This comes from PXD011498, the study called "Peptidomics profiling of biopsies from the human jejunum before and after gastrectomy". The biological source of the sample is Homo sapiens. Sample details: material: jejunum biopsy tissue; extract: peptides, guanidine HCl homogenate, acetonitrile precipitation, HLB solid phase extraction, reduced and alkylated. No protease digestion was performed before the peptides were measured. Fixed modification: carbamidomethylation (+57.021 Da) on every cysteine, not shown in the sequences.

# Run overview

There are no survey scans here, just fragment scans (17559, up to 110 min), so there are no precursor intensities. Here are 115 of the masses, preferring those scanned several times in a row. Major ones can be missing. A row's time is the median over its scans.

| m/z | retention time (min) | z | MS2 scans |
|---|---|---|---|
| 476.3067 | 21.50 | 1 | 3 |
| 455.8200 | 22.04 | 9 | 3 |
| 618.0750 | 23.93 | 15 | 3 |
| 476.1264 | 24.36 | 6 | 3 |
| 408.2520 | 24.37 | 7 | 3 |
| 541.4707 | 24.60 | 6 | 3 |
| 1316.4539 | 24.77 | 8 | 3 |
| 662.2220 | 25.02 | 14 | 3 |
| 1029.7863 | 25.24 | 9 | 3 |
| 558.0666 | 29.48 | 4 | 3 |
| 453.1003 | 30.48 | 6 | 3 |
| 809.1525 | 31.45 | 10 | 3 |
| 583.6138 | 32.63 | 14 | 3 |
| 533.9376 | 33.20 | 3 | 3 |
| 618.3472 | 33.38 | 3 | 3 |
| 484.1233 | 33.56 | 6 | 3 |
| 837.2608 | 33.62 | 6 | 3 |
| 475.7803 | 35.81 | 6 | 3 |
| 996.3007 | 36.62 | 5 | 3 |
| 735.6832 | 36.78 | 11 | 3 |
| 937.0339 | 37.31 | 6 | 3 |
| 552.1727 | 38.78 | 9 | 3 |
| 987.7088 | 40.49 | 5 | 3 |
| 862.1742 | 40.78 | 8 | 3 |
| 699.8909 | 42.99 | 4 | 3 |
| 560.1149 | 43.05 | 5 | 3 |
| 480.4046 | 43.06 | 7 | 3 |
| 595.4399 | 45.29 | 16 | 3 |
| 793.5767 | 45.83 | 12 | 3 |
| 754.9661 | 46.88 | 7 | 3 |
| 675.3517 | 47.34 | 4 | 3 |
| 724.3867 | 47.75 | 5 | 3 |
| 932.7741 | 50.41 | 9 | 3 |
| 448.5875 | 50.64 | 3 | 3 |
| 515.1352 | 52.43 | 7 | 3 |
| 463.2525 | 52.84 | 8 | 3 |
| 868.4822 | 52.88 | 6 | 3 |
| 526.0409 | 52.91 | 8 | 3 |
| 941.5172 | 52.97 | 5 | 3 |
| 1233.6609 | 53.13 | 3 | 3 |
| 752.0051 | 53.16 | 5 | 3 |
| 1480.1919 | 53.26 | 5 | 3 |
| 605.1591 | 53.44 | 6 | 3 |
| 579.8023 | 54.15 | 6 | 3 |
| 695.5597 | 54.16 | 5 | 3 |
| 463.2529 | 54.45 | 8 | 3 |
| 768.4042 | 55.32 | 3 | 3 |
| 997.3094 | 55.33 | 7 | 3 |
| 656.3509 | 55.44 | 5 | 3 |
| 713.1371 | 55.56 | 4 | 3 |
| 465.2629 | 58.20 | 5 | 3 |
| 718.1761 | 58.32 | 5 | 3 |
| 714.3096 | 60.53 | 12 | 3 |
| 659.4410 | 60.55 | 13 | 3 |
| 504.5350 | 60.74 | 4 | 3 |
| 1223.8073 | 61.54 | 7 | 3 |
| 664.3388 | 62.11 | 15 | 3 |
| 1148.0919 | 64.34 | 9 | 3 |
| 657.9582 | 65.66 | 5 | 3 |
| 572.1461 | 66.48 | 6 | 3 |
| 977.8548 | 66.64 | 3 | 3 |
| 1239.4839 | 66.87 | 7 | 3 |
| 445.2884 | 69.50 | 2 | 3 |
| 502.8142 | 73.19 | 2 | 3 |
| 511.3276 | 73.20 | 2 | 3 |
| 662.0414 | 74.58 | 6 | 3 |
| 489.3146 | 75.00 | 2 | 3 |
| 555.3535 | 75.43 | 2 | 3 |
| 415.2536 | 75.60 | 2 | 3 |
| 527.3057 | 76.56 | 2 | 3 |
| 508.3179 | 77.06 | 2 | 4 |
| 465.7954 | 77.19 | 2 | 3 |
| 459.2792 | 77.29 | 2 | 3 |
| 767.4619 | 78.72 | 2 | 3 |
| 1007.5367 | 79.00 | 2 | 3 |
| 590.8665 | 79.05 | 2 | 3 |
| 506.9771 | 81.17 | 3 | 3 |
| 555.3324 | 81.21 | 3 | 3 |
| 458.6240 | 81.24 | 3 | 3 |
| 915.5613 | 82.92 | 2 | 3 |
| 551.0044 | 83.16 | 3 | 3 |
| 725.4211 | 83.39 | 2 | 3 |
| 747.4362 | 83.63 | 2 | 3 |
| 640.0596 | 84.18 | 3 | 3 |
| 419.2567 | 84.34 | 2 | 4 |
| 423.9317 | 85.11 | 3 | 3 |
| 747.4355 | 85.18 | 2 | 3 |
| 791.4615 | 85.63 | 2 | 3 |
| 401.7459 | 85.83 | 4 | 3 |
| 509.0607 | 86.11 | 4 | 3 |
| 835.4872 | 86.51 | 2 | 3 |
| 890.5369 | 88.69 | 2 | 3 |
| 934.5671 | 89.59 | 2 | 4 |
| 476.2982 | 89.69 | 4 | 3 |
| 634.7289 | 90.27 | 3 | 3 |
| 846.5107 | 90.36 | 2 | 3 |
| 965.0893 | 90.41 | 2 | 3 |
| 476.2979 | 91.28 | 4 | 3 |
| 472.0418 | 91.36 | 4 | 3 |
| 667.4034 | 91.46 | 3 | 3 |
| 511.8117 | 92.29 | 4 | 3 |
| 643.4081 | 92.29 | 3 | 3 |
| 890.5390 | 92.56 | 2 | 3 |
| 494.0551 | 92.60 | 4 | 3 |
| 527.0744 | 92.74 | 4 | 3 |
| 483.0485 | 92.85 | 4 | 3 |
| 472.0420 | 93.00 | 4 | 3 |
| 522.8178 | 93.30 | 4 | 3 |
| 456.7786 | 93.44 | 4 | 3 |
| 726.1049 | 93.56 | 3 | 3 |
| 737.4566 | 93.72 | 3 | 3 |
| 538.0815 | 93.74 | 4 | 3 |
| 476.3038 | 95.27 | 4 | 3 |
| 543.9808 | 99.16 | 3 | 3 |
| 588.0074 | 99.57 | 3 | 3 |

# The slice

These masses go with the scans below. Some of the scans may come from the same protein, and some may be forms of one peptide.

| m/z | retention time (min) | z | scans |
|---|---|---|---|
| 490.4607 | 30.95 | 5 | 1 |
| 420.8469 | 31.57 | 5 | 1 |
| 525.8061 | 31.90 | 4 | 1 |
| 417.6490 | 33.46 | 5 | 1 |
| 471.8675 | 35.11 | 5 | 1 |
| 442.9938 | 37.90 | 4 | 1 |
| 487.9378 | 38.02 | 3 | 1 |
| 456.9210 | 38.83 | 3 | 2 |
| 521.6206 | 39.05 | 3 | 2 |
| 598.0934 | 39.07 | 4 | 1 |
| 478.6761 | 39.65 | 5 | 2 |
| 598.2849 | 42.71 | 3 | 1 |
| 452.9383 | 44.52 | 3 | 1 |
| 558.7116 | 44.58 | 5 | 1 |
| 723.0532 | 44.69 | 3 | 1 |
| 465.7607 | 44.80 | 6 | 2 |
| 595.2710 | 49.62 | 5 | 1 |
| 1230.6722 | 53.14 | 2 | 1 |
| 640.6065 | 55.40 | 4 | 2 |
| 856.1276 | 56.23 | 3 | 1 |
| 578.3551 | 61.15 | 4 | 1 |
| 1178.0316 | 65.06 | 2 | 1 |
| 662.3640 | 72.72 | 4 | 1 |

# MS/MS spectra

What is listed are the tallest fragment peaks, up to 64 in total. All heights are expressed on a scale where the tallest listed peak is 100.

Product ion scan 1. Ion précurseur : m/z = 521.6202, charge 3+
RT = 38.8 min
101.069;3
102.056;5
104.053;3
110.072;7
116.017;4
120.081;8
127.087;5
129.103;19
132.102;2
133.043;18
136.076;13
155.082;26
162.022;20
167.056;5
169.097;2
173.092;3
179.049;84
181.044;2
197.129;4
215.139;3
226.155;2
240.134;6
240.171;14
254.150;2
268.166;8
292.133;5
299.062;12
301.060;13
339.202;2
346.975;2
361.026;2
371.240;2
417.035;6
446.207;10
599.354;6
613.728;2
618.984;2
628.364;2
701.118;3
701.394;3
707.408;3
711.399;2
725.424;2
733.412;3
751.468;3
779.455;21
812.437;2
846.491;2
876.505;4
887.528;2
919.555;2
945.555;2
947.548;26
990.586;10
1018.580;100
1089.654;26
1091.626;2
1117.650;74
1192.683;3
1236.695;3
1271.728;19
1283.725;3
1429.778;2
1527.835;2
Suggested sequence: TALHRTVPAAVPGIC
Reliability: very high
Explained peaks:
- immonium H, 110.07
- immonium C(cam), 133.04
- b2-H2O, 155.08
- int PA, 169.10
- b2, 173.09
- y1, 179.05
- int VP, 197.13
- int PAA, 240.13
- int VPG, 254.15
- b3-H2O, 268.17
- y2, 292.13
- int VPAA, 339.20
- y4, 446.21
- b7, 779.46
- b8, 876.51
- b9, 947.55
- a10, 990.59
- b10, 1018.58
- a11, 1089.65
- b11, 1117.65
- b13, 1271.73

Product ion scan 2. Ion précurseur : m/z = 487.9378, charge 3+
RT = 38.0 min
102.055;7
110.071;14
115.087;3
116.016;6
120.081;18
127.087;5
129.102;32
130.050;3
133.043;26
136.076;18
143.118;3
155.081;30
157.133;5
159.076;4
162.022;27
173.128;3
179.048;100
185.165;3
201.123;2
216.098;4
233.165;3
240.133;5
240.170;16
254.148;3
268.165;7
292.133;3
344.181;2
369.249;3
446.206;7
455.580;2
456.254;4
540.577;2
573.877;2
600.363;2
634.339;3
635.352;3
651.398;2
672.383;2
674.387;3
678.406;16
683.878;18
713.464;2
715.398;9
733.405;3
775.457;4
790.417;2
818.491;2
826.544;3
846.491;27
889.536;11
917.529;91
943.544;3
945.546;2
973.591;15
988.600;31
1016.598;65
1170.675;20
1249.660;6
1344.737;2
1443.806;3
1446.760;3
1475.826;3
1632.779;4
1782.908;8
Compared with scan 1, the neutral mass is about 101.05 Da lighter. Shared peaks include scan 1's y1, y2 and y4. Moved by the same mass: scan 1's b7 to 678.41 (b6 here), b8 to 775.46 (b7 here), b9 to 846.49 (b8 here), b10 to 917.53 (b9 here), b11 to 1016.60 (b10 here).
Suggested sequence: ALHRTVPAAVPGIC
Reliability: very high
Explained peaks:
- immonium H, 110.07
- int PG-CO, 127.09
- immonium C(cam), 133.04
- int PG, 155.08
- a2, 157.13
- int TV-CO, 173.13
- y1, 179.05
- int TV, 201.12
- int PAA, 240.13
- int VPG, 254.15
- int VPA, 268.17
- y2, 292.13
- y4, 446.21
- b6, 678.41
- b7, 775.46
- b8, 846.49
- a9, 889.54
- b9, 917.53
- a10, 988.60
- b10, 1016.60
- b12, 1170.68

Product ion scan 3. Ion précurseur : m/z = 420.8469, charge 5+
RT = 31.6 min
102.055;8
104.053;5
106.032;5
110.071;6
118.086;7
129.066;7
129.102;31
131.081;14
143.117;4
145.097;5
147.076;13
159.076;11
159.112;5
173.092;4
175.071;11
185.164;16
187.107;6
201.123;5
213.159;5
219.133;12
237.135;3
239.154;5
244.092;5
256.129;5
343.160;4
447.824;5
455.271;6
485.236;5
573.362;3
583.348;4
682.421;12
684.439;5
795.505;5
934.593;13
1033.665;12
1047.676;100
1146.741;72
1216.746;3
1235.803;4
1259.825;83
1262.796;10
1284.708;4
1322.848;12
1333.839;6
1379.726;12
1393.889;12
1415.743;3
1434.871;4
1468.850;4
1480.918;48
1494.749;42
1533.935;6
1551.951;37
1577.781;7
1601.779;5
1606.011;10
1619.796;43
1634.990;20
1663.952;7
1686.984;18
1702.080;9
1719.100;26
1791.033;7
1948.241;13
Suggested sequence: VSSSSTASASAKKIIVKHVTV
Reliability: very high
Explained peaks:
- immonium H, 110.07
- y1, 118.09
- a2, 159.11
- b2, 187.11
- y2-H2O, 201.12
- y2, 219.13
- b3-H2O, 256.13
- b4-H2O, 343.16
- y5, 583.35
- y6, 682.42
- y7, 795.51
- y12, 1322.85
- y13, 1393.89
- y14, 1480.92
- y15-H2O, 1533.94
- y15, 1551.95
- y16-H2O, 1634.99

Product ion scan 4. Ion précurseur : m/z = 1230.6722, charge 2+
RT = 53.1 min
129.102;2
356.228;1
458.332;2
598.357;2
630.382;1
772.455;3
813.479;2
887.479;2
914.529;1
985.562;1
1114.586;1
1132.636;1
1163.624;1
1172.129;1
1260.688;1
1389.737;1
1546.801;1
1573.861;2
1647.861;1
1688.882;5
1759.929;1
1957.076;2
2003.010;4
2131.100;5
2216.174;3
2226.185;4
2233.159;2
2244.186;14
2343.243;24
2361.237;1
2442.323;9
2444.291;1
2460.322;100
Suggested sequence: VKQIESKTAFQEALDAAGDKLVV
Reliability: very high
Explained peaks:
- b3, 356.23
- y4, 458.33
- b5, 598.36
- y6, 630.38
- y8, 772.46
- b7, 813.48
- y9, 887.48
- b8, 914.53
- b9, 985.56
- b10, 1132.64
- b22-NH3²⁺, 1163.62
- b22²⁺, 1172.13
- b11, 1260.69
- b12, 1389.74
- y15, 1546.80
- b14, 1573.86
- y16, 1647.86
- b15, 1688.88
- b16, 1759.93
- b19, 2003.01
- b20, 2131.10
- y21-NH3, 2216.17
- b21-H2O, 2226.19
- y21, 2233.16
- b21, 2244.19
- b22, 2343.24
- y22, 2361.24
- prec, 2460.32

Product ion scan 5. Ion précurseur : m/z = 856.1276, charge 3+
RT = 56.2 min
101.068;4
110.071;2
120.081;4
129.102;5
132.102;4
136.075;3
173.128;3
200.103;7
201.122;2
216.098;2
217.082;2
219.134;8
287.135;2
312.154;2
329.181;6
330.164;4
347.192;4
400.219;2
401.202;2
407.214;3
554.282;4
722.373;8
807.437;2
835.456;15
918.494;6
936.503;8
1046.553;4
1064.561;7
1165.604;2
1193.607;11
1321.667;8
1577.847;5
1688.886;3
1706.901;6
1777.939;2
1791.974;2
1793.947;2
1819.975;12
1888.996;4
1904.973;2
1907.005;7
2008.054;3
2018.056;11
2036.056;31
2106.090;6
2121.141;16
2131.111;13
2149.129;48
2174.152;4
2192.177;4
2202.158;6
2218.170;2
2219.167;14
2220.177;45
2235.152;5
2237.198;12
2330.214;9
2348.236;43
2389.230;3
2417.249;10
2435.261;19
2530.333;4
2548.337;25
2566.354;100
Suggested sequence: (ac)-AHRFPALTQEQKKELSEIAQSI
Reliability: very high
Explained peaks:
- immonium H, 110.07
- immonium F, 120.08
- y1, 132.10
- int AQ, 200.10
- y2-H2O, 201.12
- int QS, 216.10
- int SE, 217.08
- y2, 219.13
- int AQS, 287.14
- y3-H2O, 329.18
- y3-NH3, 330.16
- y3, 347.19
- y4-H2O, 400.22
- y4-NH3, 401.20
- b3, 407.21
- b4, 554.28
- b6, 722.37
- b7, 835.46
- b8-H2O, 918.49
- b8, 936.50
- b9-H2O, 1046.55
- b9, 1064.56
- b20-H2O²⁺, 1165.60
- b10, 1193.61
- b11, 1321.67
- b13, 1577.85
- b14-H2O, 1688.89
- b14, 1706.90
- a15, 1791.97
- b15, 1819.98
- b16-H2O, 1889.00
- b16, 1907.01
- a17, 2008.05
- b17-H2O, 2018.06
- b17, 2036.06
- a18, 2121.14
- b18-H2O, 2131.11
- b18, 2149.13
- a19, 2192.18
- b19-H2O, 2202.16
- b19, 2220.18
- b20-H2O, 2330.21
- b20, 2348.24
- b21-H2O, 2417.25
- b21, 2435.26
- prec, 2566.35

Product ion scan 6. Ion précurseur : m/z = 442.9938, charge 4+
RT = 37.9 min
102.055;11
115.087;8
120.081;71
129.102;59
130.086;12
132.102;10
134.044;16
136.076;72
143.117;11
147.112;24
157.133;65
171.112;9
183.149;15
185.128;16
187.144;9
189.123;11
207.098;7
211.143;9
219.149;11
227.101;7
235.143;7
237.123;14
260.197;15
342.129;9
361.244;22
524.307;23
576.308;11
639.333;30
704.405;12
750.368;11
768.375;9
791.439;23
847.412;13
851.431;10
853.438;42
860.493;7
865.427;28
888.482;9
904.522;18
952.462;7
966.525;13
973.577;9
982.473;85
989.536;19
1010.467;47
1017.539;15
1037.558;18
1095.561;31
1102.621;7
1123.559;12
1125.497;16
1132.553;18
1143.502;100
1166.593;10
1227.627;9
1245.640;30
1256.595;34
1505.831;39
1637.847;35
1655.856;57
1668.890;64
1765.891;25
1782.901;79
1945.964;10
Suggested sequence: LGGKGYKLSPEDYTLK
Reliability: very high
Explained peaks:
- immonium E, 102.06
- y1-H2O, 129.10
- y1-NH3, 130.09
- immonium Y, 136.08
- a2, 143.12
- y1, 147.11
- b2, 171.11
- y2, 260.20
- int PED, 342.13
- y3, 361.24
- y4, 524.31
- b6, 576.31
- y5, 639.33
- b7, 704.41
- y6-H2O, 750.37
- y6, 768.38
- y7-H2O, 847.41
- y7, 865.43
- b9, 904.52
- y8, 952.46
- b12-H2O, 1227.63
- b12, 1245.64
- y15-H2O, 1637.85
- y15, 1655.86

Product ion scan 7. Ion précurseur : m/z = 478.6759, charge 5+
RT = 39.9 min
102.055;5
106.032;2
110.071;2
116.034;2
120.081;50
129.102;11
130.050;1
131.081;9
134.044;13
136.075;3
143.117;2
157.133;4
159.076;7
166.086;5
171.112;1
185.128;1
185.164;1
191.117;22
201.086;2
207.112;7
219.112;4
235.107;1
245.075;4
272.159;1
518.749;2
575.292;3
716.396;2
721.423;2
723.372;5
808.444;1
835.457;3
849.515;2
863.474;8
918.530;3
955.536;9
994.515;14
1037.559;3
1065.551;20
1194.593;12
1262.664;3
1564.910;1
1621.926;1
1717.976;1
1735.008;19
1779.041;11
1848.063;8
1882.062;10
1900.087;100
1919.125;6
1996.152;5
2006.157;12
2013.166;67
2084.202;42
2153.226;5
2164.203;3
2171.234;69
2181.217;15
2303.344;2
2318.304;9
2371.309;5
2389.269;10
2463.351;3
Suggested sequence: AFSALPRWKQQNLKKEKGLF
Reliability: high
Explained peaks:
- immonium E, 102.06
- immonium F, 120.08
- int SA-CO, 131.08
- int GL-CO, 143.12
- int AL-CO, 157.13
- int SA, 159.08
- y1, 166.09
- int GL, 171.11
- int AL, 185.13
- a2, 191.12
- int FS-CO, 207.11
- b2, 219.11
- int FS, 235.11
- int SAL, 272.16
- y6, 721.42
- y7, 849.52
- y15-H2O, 1882.06
- y15, 1900.09
- y16-NH3, 1996.15
- y16, 2013.17
- y17, 2084.20
- y18-H2O, 2153.23
- y18, 2171.23
- y19, 2318.30

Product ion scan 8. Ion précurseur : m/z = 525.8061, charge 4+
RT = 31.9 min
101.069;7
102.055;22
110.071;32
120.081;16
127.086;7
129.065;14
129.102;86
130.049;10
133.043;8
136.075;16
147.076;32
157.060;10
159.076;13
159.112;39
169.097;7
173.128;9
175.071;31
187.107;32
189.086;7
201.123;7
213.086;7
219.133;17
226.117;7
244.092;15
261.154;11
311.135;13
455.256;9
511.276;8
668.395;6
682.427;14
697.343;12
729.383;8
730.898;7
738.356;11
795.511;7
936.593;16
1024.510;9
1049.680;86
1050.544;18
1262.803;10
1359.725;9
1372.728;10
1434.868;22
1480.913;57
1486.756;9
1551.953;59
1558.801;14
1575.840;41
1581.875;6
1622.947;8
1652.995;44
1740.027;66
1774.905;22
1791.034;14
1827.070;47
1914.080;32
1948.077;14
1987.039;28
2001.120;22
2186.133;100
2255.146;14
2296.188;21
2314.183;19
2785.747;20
The same neutral mass as scan 3, at another charge and at about the same time. The peaks in common include scan 3's b2, y2, y6, y7, y14 and y15.
Suggested sequence: VSSSSTASASAKKIIVKHVTV
Reliability: very high
Explained peaks:
- immonium H, 110.07
- a2, 159.11
- b2-H2O, 169.10
- b2, 187.11
- y2-H2O, 201.12
- y2, 219.13
- y4, 455.26
- y6, 682.43
- y7, 795.51
- y14, 1480.91
- y15, 1551.95
- y16, 1653.00
- y17, 1740.03
- y18, 1827.07
- y19, 1914.08
- y20, 2001.12

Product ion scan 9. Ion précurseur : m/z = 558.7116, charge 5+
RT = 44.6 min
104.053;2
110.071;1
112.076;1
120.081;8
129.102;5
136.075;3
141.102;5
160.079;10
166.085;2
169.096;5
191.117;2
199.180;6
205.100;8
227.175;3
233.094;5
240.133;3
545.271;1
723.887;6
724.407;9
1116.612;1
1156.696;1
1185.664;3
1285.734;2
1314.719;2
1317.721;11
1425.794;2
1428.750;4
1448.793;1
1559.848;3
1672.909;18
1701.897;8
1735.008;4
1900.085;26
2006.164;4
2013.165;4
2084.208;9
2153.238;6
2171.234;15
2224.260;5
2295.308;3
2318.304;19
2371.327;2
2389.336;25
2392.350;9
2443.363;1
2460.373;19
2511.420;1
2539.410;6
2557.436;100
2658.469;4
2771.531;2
Compared with scan 7, this peptide measures about 400.18 Da heavier. The peaks in common include that scan's y1, y15, y16, y17, y18 and y19.
Suggested sequence: MTPAAFSALPRWKQQNLKKEKGLF
Reliability: high
Explained peaks:
- immonium M, 104.05
- immonium F, 120.08
- int PA-CO, 141.10
- y1, 166.09
- int PA, 169.10
- a2, 205.10
- b2, 233.09
- int PAA, 240.13
- int PAAFSA, 545.27
- y15, 1900.09
- y16, 2013.17
- y17, 2084.21
- y18-H2O, 2153.24
- y18, 2171.23
- y19, 2318.30
- y20-H2O, 2371.33
- y20, 2389.34
- y21-NH3, 2443.36
- y21, 2460.37
- y22-H2O, 2539.41
- y22, 2557.44
- y23, 2658.47

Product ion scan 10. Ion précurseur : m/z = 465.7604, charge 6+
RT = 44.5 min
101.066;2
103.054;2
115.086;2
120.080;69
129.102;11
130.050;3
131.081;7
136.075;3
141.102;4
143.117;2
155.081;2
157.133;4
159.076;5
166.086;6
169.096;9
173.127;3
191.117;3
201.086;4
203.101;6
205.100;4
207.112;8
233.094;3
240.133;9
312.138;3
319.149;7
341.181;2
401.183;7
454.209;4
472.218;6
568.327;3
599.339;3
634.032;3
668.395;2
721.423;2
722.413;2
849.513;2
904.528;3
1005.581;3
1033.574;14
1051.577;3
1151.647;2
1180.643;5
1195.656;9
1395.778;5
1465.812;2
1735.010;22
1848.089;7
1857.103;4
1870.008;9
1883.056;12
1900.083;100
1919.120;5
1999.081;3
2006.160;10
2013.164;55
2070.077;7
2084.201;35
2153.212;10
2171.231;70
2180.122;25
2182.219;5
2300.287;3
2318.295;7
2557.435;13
The same neutral mass as scan 9, in a different charge state and at about the same time. Recurring here: scan 9's b2, y1, y15, y16, y17, y18, y19 and y22.
Suggested sequence: MTPAAFSALPRWKQQNLKKEKGLF
Reliability: high
Explained peaks:
- immonium F, 120.08
- int SA-CO, 131.08
- int PA-CO, 141.10
- int SA, 159.08
- y1, 166.09
- int PA, 169.10
- a2, 205.10
- b2, 233.09
- int PAA, 240.13
- b3-H2O, 312.14
- int TPAA, 341.18
- b4, 401.18
- b5-H2O, 454.21
- b5, 472.22
- int RWKQ, 599.34
- y15³⁺, 634.03
- y6, 721.42
- y12-NH3²⁺, 722.41
- y7, 849.51
- y15-NH3, 1883.06
- y15, 1900.08
- y16, 2013.16
- y17, 2084.20
- y18-H2O, 2153.21
- y18, 2171.23
- y19-H2O, 2300.29
- y19, 2318.30
- y22, 2557.44

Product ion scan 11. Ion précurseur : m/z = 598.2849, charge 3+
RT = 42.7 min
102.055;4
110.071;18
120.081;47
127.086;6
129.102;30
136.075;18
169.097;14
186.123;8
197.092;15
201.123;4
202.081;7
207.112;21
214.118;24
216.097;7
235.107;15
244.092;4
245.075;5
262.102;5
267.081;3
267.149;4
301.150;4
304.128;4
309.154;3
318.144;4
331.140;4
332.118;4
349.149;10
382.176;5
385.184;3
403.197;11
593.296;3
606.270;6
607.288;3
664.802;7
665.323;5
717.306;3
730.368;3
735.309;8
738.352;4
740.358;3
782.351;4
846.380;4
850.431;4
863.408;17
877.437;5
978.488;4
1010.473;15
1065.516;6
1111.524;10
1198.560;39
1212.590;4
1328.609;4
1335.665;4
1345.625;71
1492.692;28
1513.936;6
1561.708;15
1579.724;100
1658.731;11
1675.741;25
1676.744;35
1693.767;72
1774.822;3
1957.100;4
Suggested sequence: VNSFFSTFKEKESQD
Reliability: very high
Explained peaks:
- immonium E, 102.06
- immonium F, 120.08
- a2, 186.12
- b2-NH3, 197.09
- int NS, 202.08
- int SF-CO, 207.11
- b2, 214.12
- int SQ, 216.10
- int SF, 235.11
- y2-H2O, 244.09
- y2-NH3, 245.08
- y2, 262.10
- b3, 301.15
- int NSF-H2O, 331.14
- int NSF, 349.15
- int SFF, 382.18
- y5, 606.27
- y11-NH3²⁺, 664.80
- y6-H2O, 717.31
- y6, 735.31
- y7-NH3, 846.38
- y7, 863.41
- y8, 1010.47
- y9, 1111.52
- y10, 1198.56
- y11-NH3, 1328.61
- y11, 1345.63
- y12, 1492.69
- y13-H2O, 1561.71
- y13, 1579.72
- y14-H2O, 1675.74
- y14-NH3, 1676.74
- y14, 1693.77

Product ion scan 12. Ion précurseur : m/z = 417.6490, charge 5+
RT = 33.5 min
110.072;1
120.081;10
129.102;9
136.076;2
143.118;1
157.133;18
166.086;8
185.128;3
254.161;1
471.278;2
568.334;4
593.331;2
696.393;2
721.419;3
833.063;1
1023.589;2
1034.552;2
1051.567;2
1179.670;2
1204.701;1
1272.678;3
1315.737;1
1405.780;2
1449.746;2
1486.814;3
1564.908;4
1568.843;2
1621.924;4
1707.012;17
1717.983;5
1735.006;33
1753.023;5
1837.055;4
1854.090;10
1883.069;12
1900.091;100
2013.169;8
Compared with scan 7, the neutral mass is about 305.13 Da lighter. Recurring here: scan 7's y1, y6, y15 and y16.
Suggested sequence: ALPRWKQQNLKKEKGLF
Reliability: high
Explained peaks:
- immonium F, 120.08
- a2, 157.13
- y1, 166.09
- b2, 185.13
- int PR, 254.16
- int RWK, 471.28
- int PRWK, 568.33
- y5, 593.33
- int PRWKQ, 696.39
- y6, 721.42
- y10, 1204.70
- y11-NH3, 1315.74
- y15-NH3, 1883.07
- y15, 1900.09
- y16, 2013.17

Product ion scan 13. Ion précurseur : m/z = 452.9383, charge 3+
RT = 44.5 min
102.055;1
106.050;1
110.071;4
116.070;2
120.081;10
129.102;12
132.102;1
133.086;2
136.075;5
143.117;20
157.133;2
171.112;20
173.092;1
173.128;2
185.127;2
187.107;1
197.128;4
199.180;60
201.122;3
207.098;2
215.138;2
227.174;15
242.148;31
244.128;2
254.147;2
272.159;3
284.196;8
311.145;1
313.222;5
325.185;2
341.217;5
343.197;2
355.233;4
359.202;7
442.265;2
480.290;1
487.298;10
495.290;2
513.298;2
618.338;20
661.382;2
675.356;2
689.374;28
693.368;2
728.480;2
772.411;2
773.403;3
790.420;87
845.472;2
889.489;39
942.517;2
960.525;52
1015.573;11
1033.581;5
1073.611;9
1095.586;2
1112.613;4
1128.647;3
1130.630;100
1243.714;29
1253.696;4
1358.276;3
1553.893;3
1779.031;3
Suggested sequence: LLGLAVTAMKSRP
Reliability: very high
Explained peaks:
- y1, 116.07
- int LG-CO, 143.12
- int LA-CO, 157.13
- int LG, 171.11
- int TA, 173.09
- int VT-CO, 173.13
- int LA, 185.13
- a2, 199.18
- int VT, 201.12
- b2, 227.17
- int GLA, 242.15
- int AVT-H2O, 254.15
- int AVT, 272.16
- b3, 284.20
- int GLAV, 341.22
- int AVTA, 343.20
- int LGLA, 355.23
- y3, 359.20
- y4, 487.30
- y5, 618.34
- y6, 689.37
- y7-H2O, 772.41
- y7, 790.42
- y8, 889.49
- y9-H2O, 942.52
- y9, 960.53
- y10, 1073.61
- y11-H2O, 1112.61
- y11, 1130.63
- y12, 1243.71

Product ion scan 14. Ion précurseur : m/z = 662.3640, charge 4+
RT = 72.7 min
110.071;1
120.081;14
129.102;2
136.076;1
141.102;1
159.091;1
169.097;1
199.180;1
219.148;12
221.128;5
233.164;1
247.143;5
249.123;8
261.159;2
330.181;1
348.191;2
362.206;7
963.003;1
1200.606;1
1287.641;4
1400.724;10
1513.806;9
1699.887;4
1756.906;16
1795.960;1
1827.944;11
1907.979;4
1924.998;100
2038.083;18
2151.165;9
Suggested sequence: FTVWIIGGGTTPMLSWLNIRVGVE
Reliability: very low
Explained peaks:
- immonium F, 120.08
- immonium W, 159.09
- a2, 221.13
- b2, 249.12
- b3-H2O, 330.18
- b3, 348.19
- y13, 1513.81

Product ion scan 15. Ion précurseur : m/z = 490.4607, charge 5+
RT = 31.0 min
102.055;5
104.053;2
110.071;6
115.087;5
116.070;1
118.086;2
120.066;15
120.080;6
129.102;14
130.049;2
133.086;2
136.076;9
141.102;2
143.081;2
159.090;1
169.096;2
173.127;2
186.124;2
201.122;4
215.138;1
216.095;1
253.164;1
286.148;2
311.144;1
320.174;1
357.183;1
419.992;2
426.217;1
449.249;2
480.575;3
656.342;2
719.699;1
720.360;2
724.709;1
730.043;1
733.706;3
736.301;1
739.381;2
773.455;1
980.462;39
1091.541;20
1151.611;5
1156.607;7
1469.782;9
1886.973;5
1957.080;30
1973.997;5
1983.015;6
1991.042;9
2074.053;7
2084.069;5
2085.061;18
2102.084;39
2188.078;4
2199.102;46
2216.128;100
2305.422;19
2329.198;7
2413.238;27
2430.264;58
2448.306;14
Suggested sequence: (ac)-SRPSSRAIYLHRKEYSQNLT
Reliability: high
Explained peaks:
- a1, 102.06
- immonium H, 110.07
- y1, 120.07
- b1, 130.05
- immonium Y, 136.08
- y2-H2O, 215.14
- int SQ, 216.10
- b2, 286.15
- b6²⁺, 357.18
- b8²⁺, 449.25
- b18³⁺, 739.38
- y19-NH3²⁺, 1151.61
- b10-NH3, 1156.61
- b15, 1886.97
- b16, 1974.00
- b17-H2O, 2084.07
- b17-NH3, 2085.06
- b17, 2102.08
- b18-NH3, 2199.10
- b18, 2216.13
- b19, 2329.20

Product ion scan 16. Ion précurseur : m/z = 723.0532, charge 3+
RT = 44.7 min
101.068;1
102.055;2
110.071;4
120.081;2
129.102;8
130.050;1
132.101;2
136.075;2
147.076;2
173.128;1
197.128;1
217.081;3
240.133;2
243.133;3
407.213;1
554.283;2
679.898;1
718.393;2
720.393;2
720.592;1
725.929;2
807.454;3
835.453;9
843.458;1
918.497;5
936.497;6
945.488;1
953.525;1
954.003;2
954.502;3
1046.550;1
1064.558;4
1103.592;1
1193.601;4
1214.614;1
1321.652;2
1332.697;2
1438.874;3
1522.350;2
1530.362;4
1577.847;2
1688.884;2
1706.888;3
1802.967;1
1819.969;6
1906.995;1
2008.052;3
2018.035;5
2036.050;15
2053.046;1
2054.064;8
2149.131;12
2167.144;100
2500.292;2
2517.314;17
Relative to scan 5, this peptide measures about 399.22 Da lighter. Shared peaks include scan 5's b10, b11, b13, b14, b15, b16, b17 and y1.
Suggested sequence: (ac)-AHRFPALTQEQKKELSEI
Reliability: very high
Explained peaks:
- immonium E, 102.06
- immonium H, 110.07
- immonium F, 120.08
- y1, 132.10
- y2-H2O, 243.13
- b3, 407.21
- b4, 554.28
- y6, 718.39
- a7, 807.45
- b7, 835.45
- b8-H2O, 918.50
- b8, 936.50
- b16-NH3²⁺, 945.49
- b16²⁺, 954.00
- b16²⁺ iso1, 954.50
- b9-H2O, 1046.55
- b9, 1064.56
- y9, 1103.59
- b10, 1193.60
- y10-NH3, 1214.61
- b11, 1321.65
- y11, 1332.70
- b13, 1577.85
- b14-H2O, 1688.88
- b14, 1706.89
- b15-NH3, 1802.97
- b15, 1819.97
- b16, 1907.00
- a17, 2008.05
- b17-H2O, 2018.04
- b17, 2036.05
- prec, 2167.14

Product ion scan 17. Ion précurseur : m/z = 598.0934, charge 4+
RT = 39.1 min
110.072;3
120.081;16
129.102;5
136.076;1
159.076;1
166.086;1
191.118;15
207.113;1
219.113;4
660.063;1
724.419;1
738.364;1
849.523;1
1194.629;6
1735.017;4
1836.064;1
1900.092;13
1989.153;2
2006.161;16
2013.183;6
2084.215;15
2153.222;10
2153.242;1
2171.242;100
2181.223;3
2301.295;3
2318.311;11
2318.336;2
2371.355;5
The same neutral mass as scan 7, in a different charge state. The peaks in common include scan 7's b2, y1, y7, y15, y16, y17, y18 and y19.
Suggested sequence: AFSALPRWKQQNLKKEKGLF
Reliability: high
Explained peaks:
- immonium F, 120.08
- int SA, 159.08
- y1, 166.09
- a2, 191.12
- b2, 219.11
- y18³⁺, 724.42
- y7, 849.52
- y15, 1900.09
- y16, 2013.18
- y17, 2084.22
- y18-H2O, 2153.24
- y18, 2171.24
- y19-NH3, 2301.30
- y19, 2318.31

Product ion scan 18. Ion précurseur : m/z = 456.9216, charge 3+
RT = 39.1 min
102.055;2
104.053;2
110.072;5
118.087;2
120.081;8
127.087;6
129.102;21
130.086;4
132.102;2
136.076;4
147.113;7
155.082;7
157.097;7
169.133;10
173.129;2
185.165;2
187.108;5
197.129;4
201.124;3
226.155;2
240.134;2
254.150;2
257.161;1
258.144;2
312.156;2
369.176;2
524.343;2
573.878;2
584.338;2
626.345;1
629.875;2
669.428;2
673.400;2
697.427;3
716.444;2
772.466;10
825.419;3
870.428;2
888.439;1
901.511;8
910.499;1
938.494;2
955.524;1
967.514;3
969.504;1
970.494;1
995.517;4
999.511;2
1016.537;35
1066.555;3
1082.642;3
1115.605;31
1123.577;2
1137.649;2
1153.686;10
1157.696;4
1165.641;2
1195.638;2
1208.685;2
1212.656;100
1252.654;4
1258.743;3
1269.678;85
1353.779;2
Suggested sequence: VGPVDEVRELQK
Reliability: very high
Explained peaks:
- immonium E, 102.06
- int GP-CO, 127.09
- a2, 129.10
- y1-NH3, 130.09
- y1, 147.11
- int GP, 155.08
- b2, 157.10
- int PV-CO, 169.13
- int PV, 197.13
- a3, 226.16
- b3, 254.15
- y2-H2O, 257.16
- y2-NH3, 258.14
- int PVD, 312.16
- int GPVD, 369.18
- y5, 673.40
- y6, 772.47
- y7, 901.51
- y8-NH3, 999.51
- y8, 1016.54
- y9, 1115.61
- y10-NH3, 1195.64
- y10, 1212.66
- y11-NH3, 1252.65
- y11, 1269.68

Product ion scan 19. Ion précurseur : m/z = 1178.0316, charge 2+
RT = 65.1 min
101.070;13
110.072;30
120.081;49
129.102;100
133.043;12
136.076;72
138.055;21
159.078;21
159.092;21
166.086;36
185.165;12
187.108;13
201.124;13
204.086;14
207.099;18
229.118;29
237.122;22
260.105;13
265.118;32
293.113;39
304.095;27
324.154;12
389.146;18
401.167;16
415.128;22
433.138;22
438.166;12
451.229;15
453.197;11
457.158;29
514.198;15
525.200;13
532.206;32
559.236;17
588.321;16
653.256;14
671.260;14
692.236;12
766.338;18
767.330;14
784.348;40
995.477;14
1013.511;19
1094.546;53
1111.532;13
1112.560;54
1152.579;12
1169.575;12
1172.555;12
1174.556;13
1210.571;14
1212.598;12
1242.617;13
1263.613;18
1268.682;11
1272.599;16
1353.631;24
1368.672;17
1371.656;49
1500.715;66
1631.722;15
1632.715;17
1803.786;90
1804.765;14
Suggested sequence: EYYSQLKTVCVEMGDVESAF
Reliability: very high
Explained peaks:
- immonium Q, 101.07
- immonium F, 120.08
- immonium C(cam), 133.04
- immonium Y, 136.08
- y1, 166.09
- int TV, 201.12
- int VE, 229.12
- y2, 237.12
- int VC, 260.11
- a2, 265.12
- b2, 293.11
- int MGD, 304.10
- y3, 324.15
- int CVE, 389.15
- int GDVE, 401.17
- int EMGD, 433.14
- b3-H2O, 438.17
- y4, 453.20
- b4-H2O, 525.20
- b5-H2O, 653.26
- b5, 671.26
- b6-H2O, 766.34
- b6-NH3, 767.33
- b6, 784.35
- b8-H2O, 995.48
- b8, 1013.51
- b9-H2O, 1094.55
- b9, 1112.56
- b10, 1272.60
- b11-H2O, 1353.63
- b11, 1371.66
- b12, 1500.72
- b13, 1631.72
- b13 iso1, 1632.72
- b15, 1803.79

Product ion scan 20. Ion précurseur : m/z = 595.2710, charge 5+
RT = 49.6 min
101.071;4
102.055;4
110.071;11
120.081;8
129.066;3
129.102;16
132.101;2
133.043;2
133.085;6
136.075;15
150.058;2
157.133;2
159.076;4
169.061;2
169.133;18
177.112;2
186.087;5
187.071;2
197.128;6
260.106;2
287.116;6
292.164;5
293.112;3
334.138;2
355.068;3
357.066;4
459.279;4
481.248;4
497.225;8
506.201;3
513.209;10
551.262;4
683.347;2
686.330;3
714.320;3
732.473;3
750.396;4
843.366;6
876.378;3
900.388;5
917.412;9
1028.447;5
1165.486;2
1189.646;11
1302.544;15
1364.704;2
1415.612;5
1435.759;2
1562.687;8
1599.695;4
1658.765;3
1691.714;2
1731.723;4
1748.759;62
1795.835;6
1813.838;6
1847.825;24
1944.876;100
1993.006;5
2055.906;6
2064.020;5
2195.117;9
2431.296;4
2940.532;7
Suggested sequence: YKVCYEGQPVGEFIHCLQNHPEHM
Reliability: very high
Explained peaks:
- immonium Q, 101.07
- immonium E, 102.06
- immonium H, 110.07
- immonium F, 120.08
- immonium C(cam), 133.04
- immonium Y, 136.08
- y1, 150.06
- int EG-CO, 159.08
- int EG-H2O, 169.06
- int PV-CO, 169.13
- int GQ, 186.09
- int EG, 187.07
- int PV, 197.13
- int VC, 260.11
- y2, 287.12
- b2, 292.16
- int YE, 293.11
- int GEF, 334.14
- y4, 513.21
- b4, 551.26
- a5, 686.33
- b5, 714.32
- b6, 843.37
- b7, 900.39
- b8, 1028.45
- y9, 1165.49
- y10, 1302.54
- y11, 1415.61
- y12, 1562.69
- y14-NH3, 1731.72
- y14, 1748.76
- y15, 1847.83
- y16, 1944.88
- y17-NH3, 2055.91

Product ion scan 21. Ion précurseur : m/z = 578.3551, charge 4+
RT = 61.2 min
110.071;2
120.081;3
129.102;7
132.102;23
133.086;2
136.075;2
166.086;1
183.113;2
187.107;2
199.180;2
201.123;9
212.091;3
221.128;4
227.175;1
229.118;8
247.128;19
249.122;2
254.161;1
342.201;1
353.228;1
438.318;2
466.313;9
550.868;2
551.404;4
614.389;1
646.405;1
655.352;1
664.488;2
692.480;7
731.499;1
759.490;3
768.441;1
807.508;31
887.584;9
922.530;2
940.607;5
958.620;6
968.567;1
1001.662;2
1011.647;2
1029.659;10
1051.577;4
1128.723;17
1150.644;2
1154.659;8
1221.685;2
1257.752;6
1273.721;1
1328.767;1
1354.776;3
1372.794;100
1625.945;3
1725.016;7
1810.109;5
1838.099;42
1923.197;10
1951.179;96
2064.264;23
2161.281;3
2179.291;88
Suggested sequence: TFLRKIKAAVEDPRVLLLDL
Reliability: very high
Explained peaks:
- immonium F, 120.08
- y1, 132.10
- int LL-CO, 199.18
- a2, 221.13
- int LL, 227.18
- y2-H2O, 229.12
- y2, 247.13
- b2, 249.12
- int PR, 254.16
- y3-H2O, 342.20
- int PRV, 353.23
- int PRVL, 466.31
- b5, 646.41
- int PRVLLL, 692.48
- b6, 759.49
- b7, 887.58
- b8-H2O, 940.61
- b8, 958.62
- a9, 1001.66
- b9-H2O, 1011.65
- b9, 1029.66
- b10, 1128.72
- b12-H2O, 1354.78
- b12, 1372.79
- b14, 1625.95
- b15, 1725.02
- a16, 1810.11
- b16, 1838.10
- a17, 1923.20
- b17, 1951.18
- b18, 2064.26
- b19-H2O, 2161.28
- b19, 2179.29

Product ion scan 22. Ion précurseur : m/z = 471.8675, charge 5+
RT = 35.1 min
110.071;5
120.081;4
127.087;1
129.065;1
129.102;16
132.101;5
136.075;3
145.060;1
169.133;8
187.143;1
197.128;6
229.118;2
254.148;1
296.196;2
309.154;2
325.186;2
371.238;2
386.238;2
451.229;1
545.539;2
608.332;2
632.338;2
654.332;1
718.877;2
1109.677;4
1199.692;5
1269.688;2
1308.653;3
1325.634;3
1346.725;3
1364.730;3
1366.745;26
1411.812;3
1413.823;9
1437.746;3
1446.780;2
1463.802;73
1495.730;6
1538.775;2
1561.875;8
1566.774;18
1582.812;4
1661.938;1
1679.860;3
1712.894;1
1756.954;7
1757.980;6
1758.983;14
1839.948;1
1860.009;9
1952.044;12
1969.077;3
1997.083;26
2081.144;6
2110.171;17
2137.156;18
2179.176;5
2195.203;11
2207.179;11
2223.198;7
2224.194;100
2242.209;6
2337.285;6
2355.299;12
Suggested sequence: SGKIQKFKLREQMERHLNL
Reliability: high
Explained peaks:
- immonium H, 110.07
- immonium F, 120.08
- y1, 132.10
- b2, 145.06
- y2-NH3, 229.12
- b4, 386.24
- y10-H2O²⁺, 654.33
- y10-NH3, 1308.65
- b15, 1860.01
- y15-H2O, 1952.04
- a16, 1969.08
- b16, 1997.08
- b17, 2110.17
- b18-NH3, 2207.18
- b18, 2224.19
- prec, 2355.30

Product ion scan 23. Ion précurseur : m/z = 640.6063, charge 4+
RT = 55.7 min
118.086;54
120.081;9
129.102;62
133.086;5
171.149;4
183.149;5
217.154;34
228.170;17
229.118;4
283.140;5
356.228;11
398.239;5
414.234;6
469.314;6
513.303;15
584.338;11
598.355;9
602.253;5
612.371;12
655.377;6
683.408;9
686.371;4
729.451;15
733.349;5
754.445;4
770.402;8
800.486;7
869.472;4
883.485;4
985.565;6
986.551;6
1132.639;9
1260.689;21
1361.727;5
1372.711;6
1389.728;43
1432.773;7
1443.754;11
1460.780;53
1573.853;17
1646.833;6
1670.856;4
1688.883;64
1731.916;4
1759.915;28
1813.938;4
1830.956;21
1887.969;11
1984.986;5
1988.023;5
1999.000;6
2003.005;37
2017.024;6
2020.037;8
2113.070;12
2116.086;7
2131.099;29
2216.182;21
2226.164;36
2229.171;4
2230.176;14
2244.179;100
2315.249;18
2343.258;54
Compared with scan 4, this peptide measures about 99.07 Da heavier. The peaks in common include scan 4's b12, b14, b15, b16, b19, b20, b21 and b22. Shifted by that mass: scan 4's y6 to 729.45 (y7 here), y9 to 986.55 (y10 here).
Suggested sequence: VKQIESKTAFQEALDAAGDKLVVV
Reliability: very high
Explained peaks:
- y1, 118.09
- immonium F, 120.08
- y2, 217.15
- b2, 228.17
- int LD, 229.12
- b3, 356.23
- b7-H2O²⁺, 398.24
- int GDKL, 414.23
- b4, 469.31
- b5, 598.36
- b12-H2O²⁺, 686.37
- y7, 729.45
- y8, 800.49
- b9, 985.57
- y10, 986.55
- b10, 1132.64
- b11, 1260.69
- b12-NH3, 1372.71
- b12, 1389.73
- a13, 1432.77
- b13-NH3, 1443.75
- b13, 1460.78
- b14, 1573.85
- b15, 1688.88
- a16, 1731.92
- b16, 1759.92
- b17-NH3, 1813.94
- b17, 1830.96
- b18, 1887.97
- b19-H2O, 1984.99
- b19, 2003.01
- b20-H2O, 2113.07
- b20, 2131.10
- a21, 2216.18
- b21-H2O, 2226.16
- b21, 2244.18
- a22, 2315.25
- b22, 2343.26

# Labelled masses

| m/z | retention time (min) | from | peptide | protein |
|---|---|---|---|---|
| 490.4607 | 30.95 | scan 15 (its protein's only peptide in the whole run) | (ac)-SRPSSRAIYLHRKEYSQNLT | EPS8L3 (rests on one peptide) |
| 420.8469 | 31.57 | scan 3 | VSSSSTASASAKKIIVKHVTV | HADH |
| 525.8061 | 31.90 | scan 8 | VSSSSTASASAKKIIVKHVTV | HADH |
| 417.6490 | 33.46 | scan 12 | ALPRWKQQNLKKEKGLF | VIL1 |
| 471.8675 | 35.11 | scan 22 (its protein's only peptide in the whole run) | SGKIQKFKLREQMERHLNL | ACSF2 (rests on one peptide) |
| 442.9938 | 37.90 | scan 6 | LGGKGYKLSPEDYTLK | CTSD |
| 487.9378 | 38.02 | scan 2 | ALHRTVPAAVPGIC | ALDOB |
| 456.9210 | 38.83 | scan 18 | VGPVDEVRELQK | CTSD |
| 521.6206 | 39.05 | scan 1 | TALHRTVPAAVPGIC | ALDOB |
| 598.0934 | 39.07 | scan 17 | AFSALPRWKQQNLKKEKGLF | VIL1 |
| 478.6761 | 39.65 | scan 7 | AFSALPRWKQQNLKKEKGLF | VIL1 |
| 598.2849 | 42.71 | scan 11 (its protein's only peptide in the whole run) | VNSFFSTFKEKESQD | APOA4 (rests on one peptide) |
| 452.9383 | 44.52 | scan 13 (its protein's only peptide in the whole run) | LLGLAVTAMKSRP | HIGD2A (rests on one peptide) |
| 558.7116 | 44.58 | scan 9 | MTPAAFSALPRWKQQNLKKEKGLF | VIL1 |
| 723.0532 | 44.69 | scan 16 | (ac)-AHRFPALTQEQKKELSEI | ALDOB |
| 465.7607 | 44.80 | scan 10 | MTPAAFSALPRWKQQNLKKEKGLF | VIL1 |
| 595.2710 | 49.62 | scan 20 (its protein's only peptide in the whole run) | YKVCYEGQPVGEFIHCLQNHPEHM | GPD1 (rests on one peptide) |
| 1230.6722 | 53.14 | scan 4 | VKQIESKTAFQEALDAAGDKLVV | TXN |
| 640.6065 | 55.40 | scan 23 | VKQIESKTAFQEALDAAGDKLVVV | TXN |
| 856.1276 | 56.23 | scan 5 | (ac)-AHRFPALTQEQKKELSEIAQSI | ALDOB |
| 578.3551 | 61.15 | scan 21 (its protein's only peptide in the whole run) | TFLRKIKAAVEDPRVLLLDL | DLST (rests on one peptide) |
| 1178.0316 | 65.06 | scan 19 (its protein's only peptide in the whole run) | EYYSQLKTVCVEMGDVESAF | ALDH9A1 (rests on one peptide) |
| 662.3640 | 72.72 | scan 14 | FTVWIIGGGTTPMLSWLNIRVGVE (only a guess) | - |

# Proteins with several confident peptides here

- Scans 1, 2, 5 and 16: 4 peptides of Fructose-bisphosphate aldolase B (ALDOB, P05062). These scans cover residues 2-23 and 255-269 of its 364 residues.
- Scans 4 and 23: 2 peptides of Thioredoxin (TXN, P10599). These scans cover residues 2-25 of its 105 residues.
- Scans 6 and 18: 2 peptides of Cathepsin D (CTSD, P07339). These scans cover residues 302-313 and 342-357 of its 412 residues.
- Scans 7, 9, 10, 12 and 17: 3 peptides of Villin-1 (VIL1, P09327). These scans cover residues 804-827 of its 827 residues.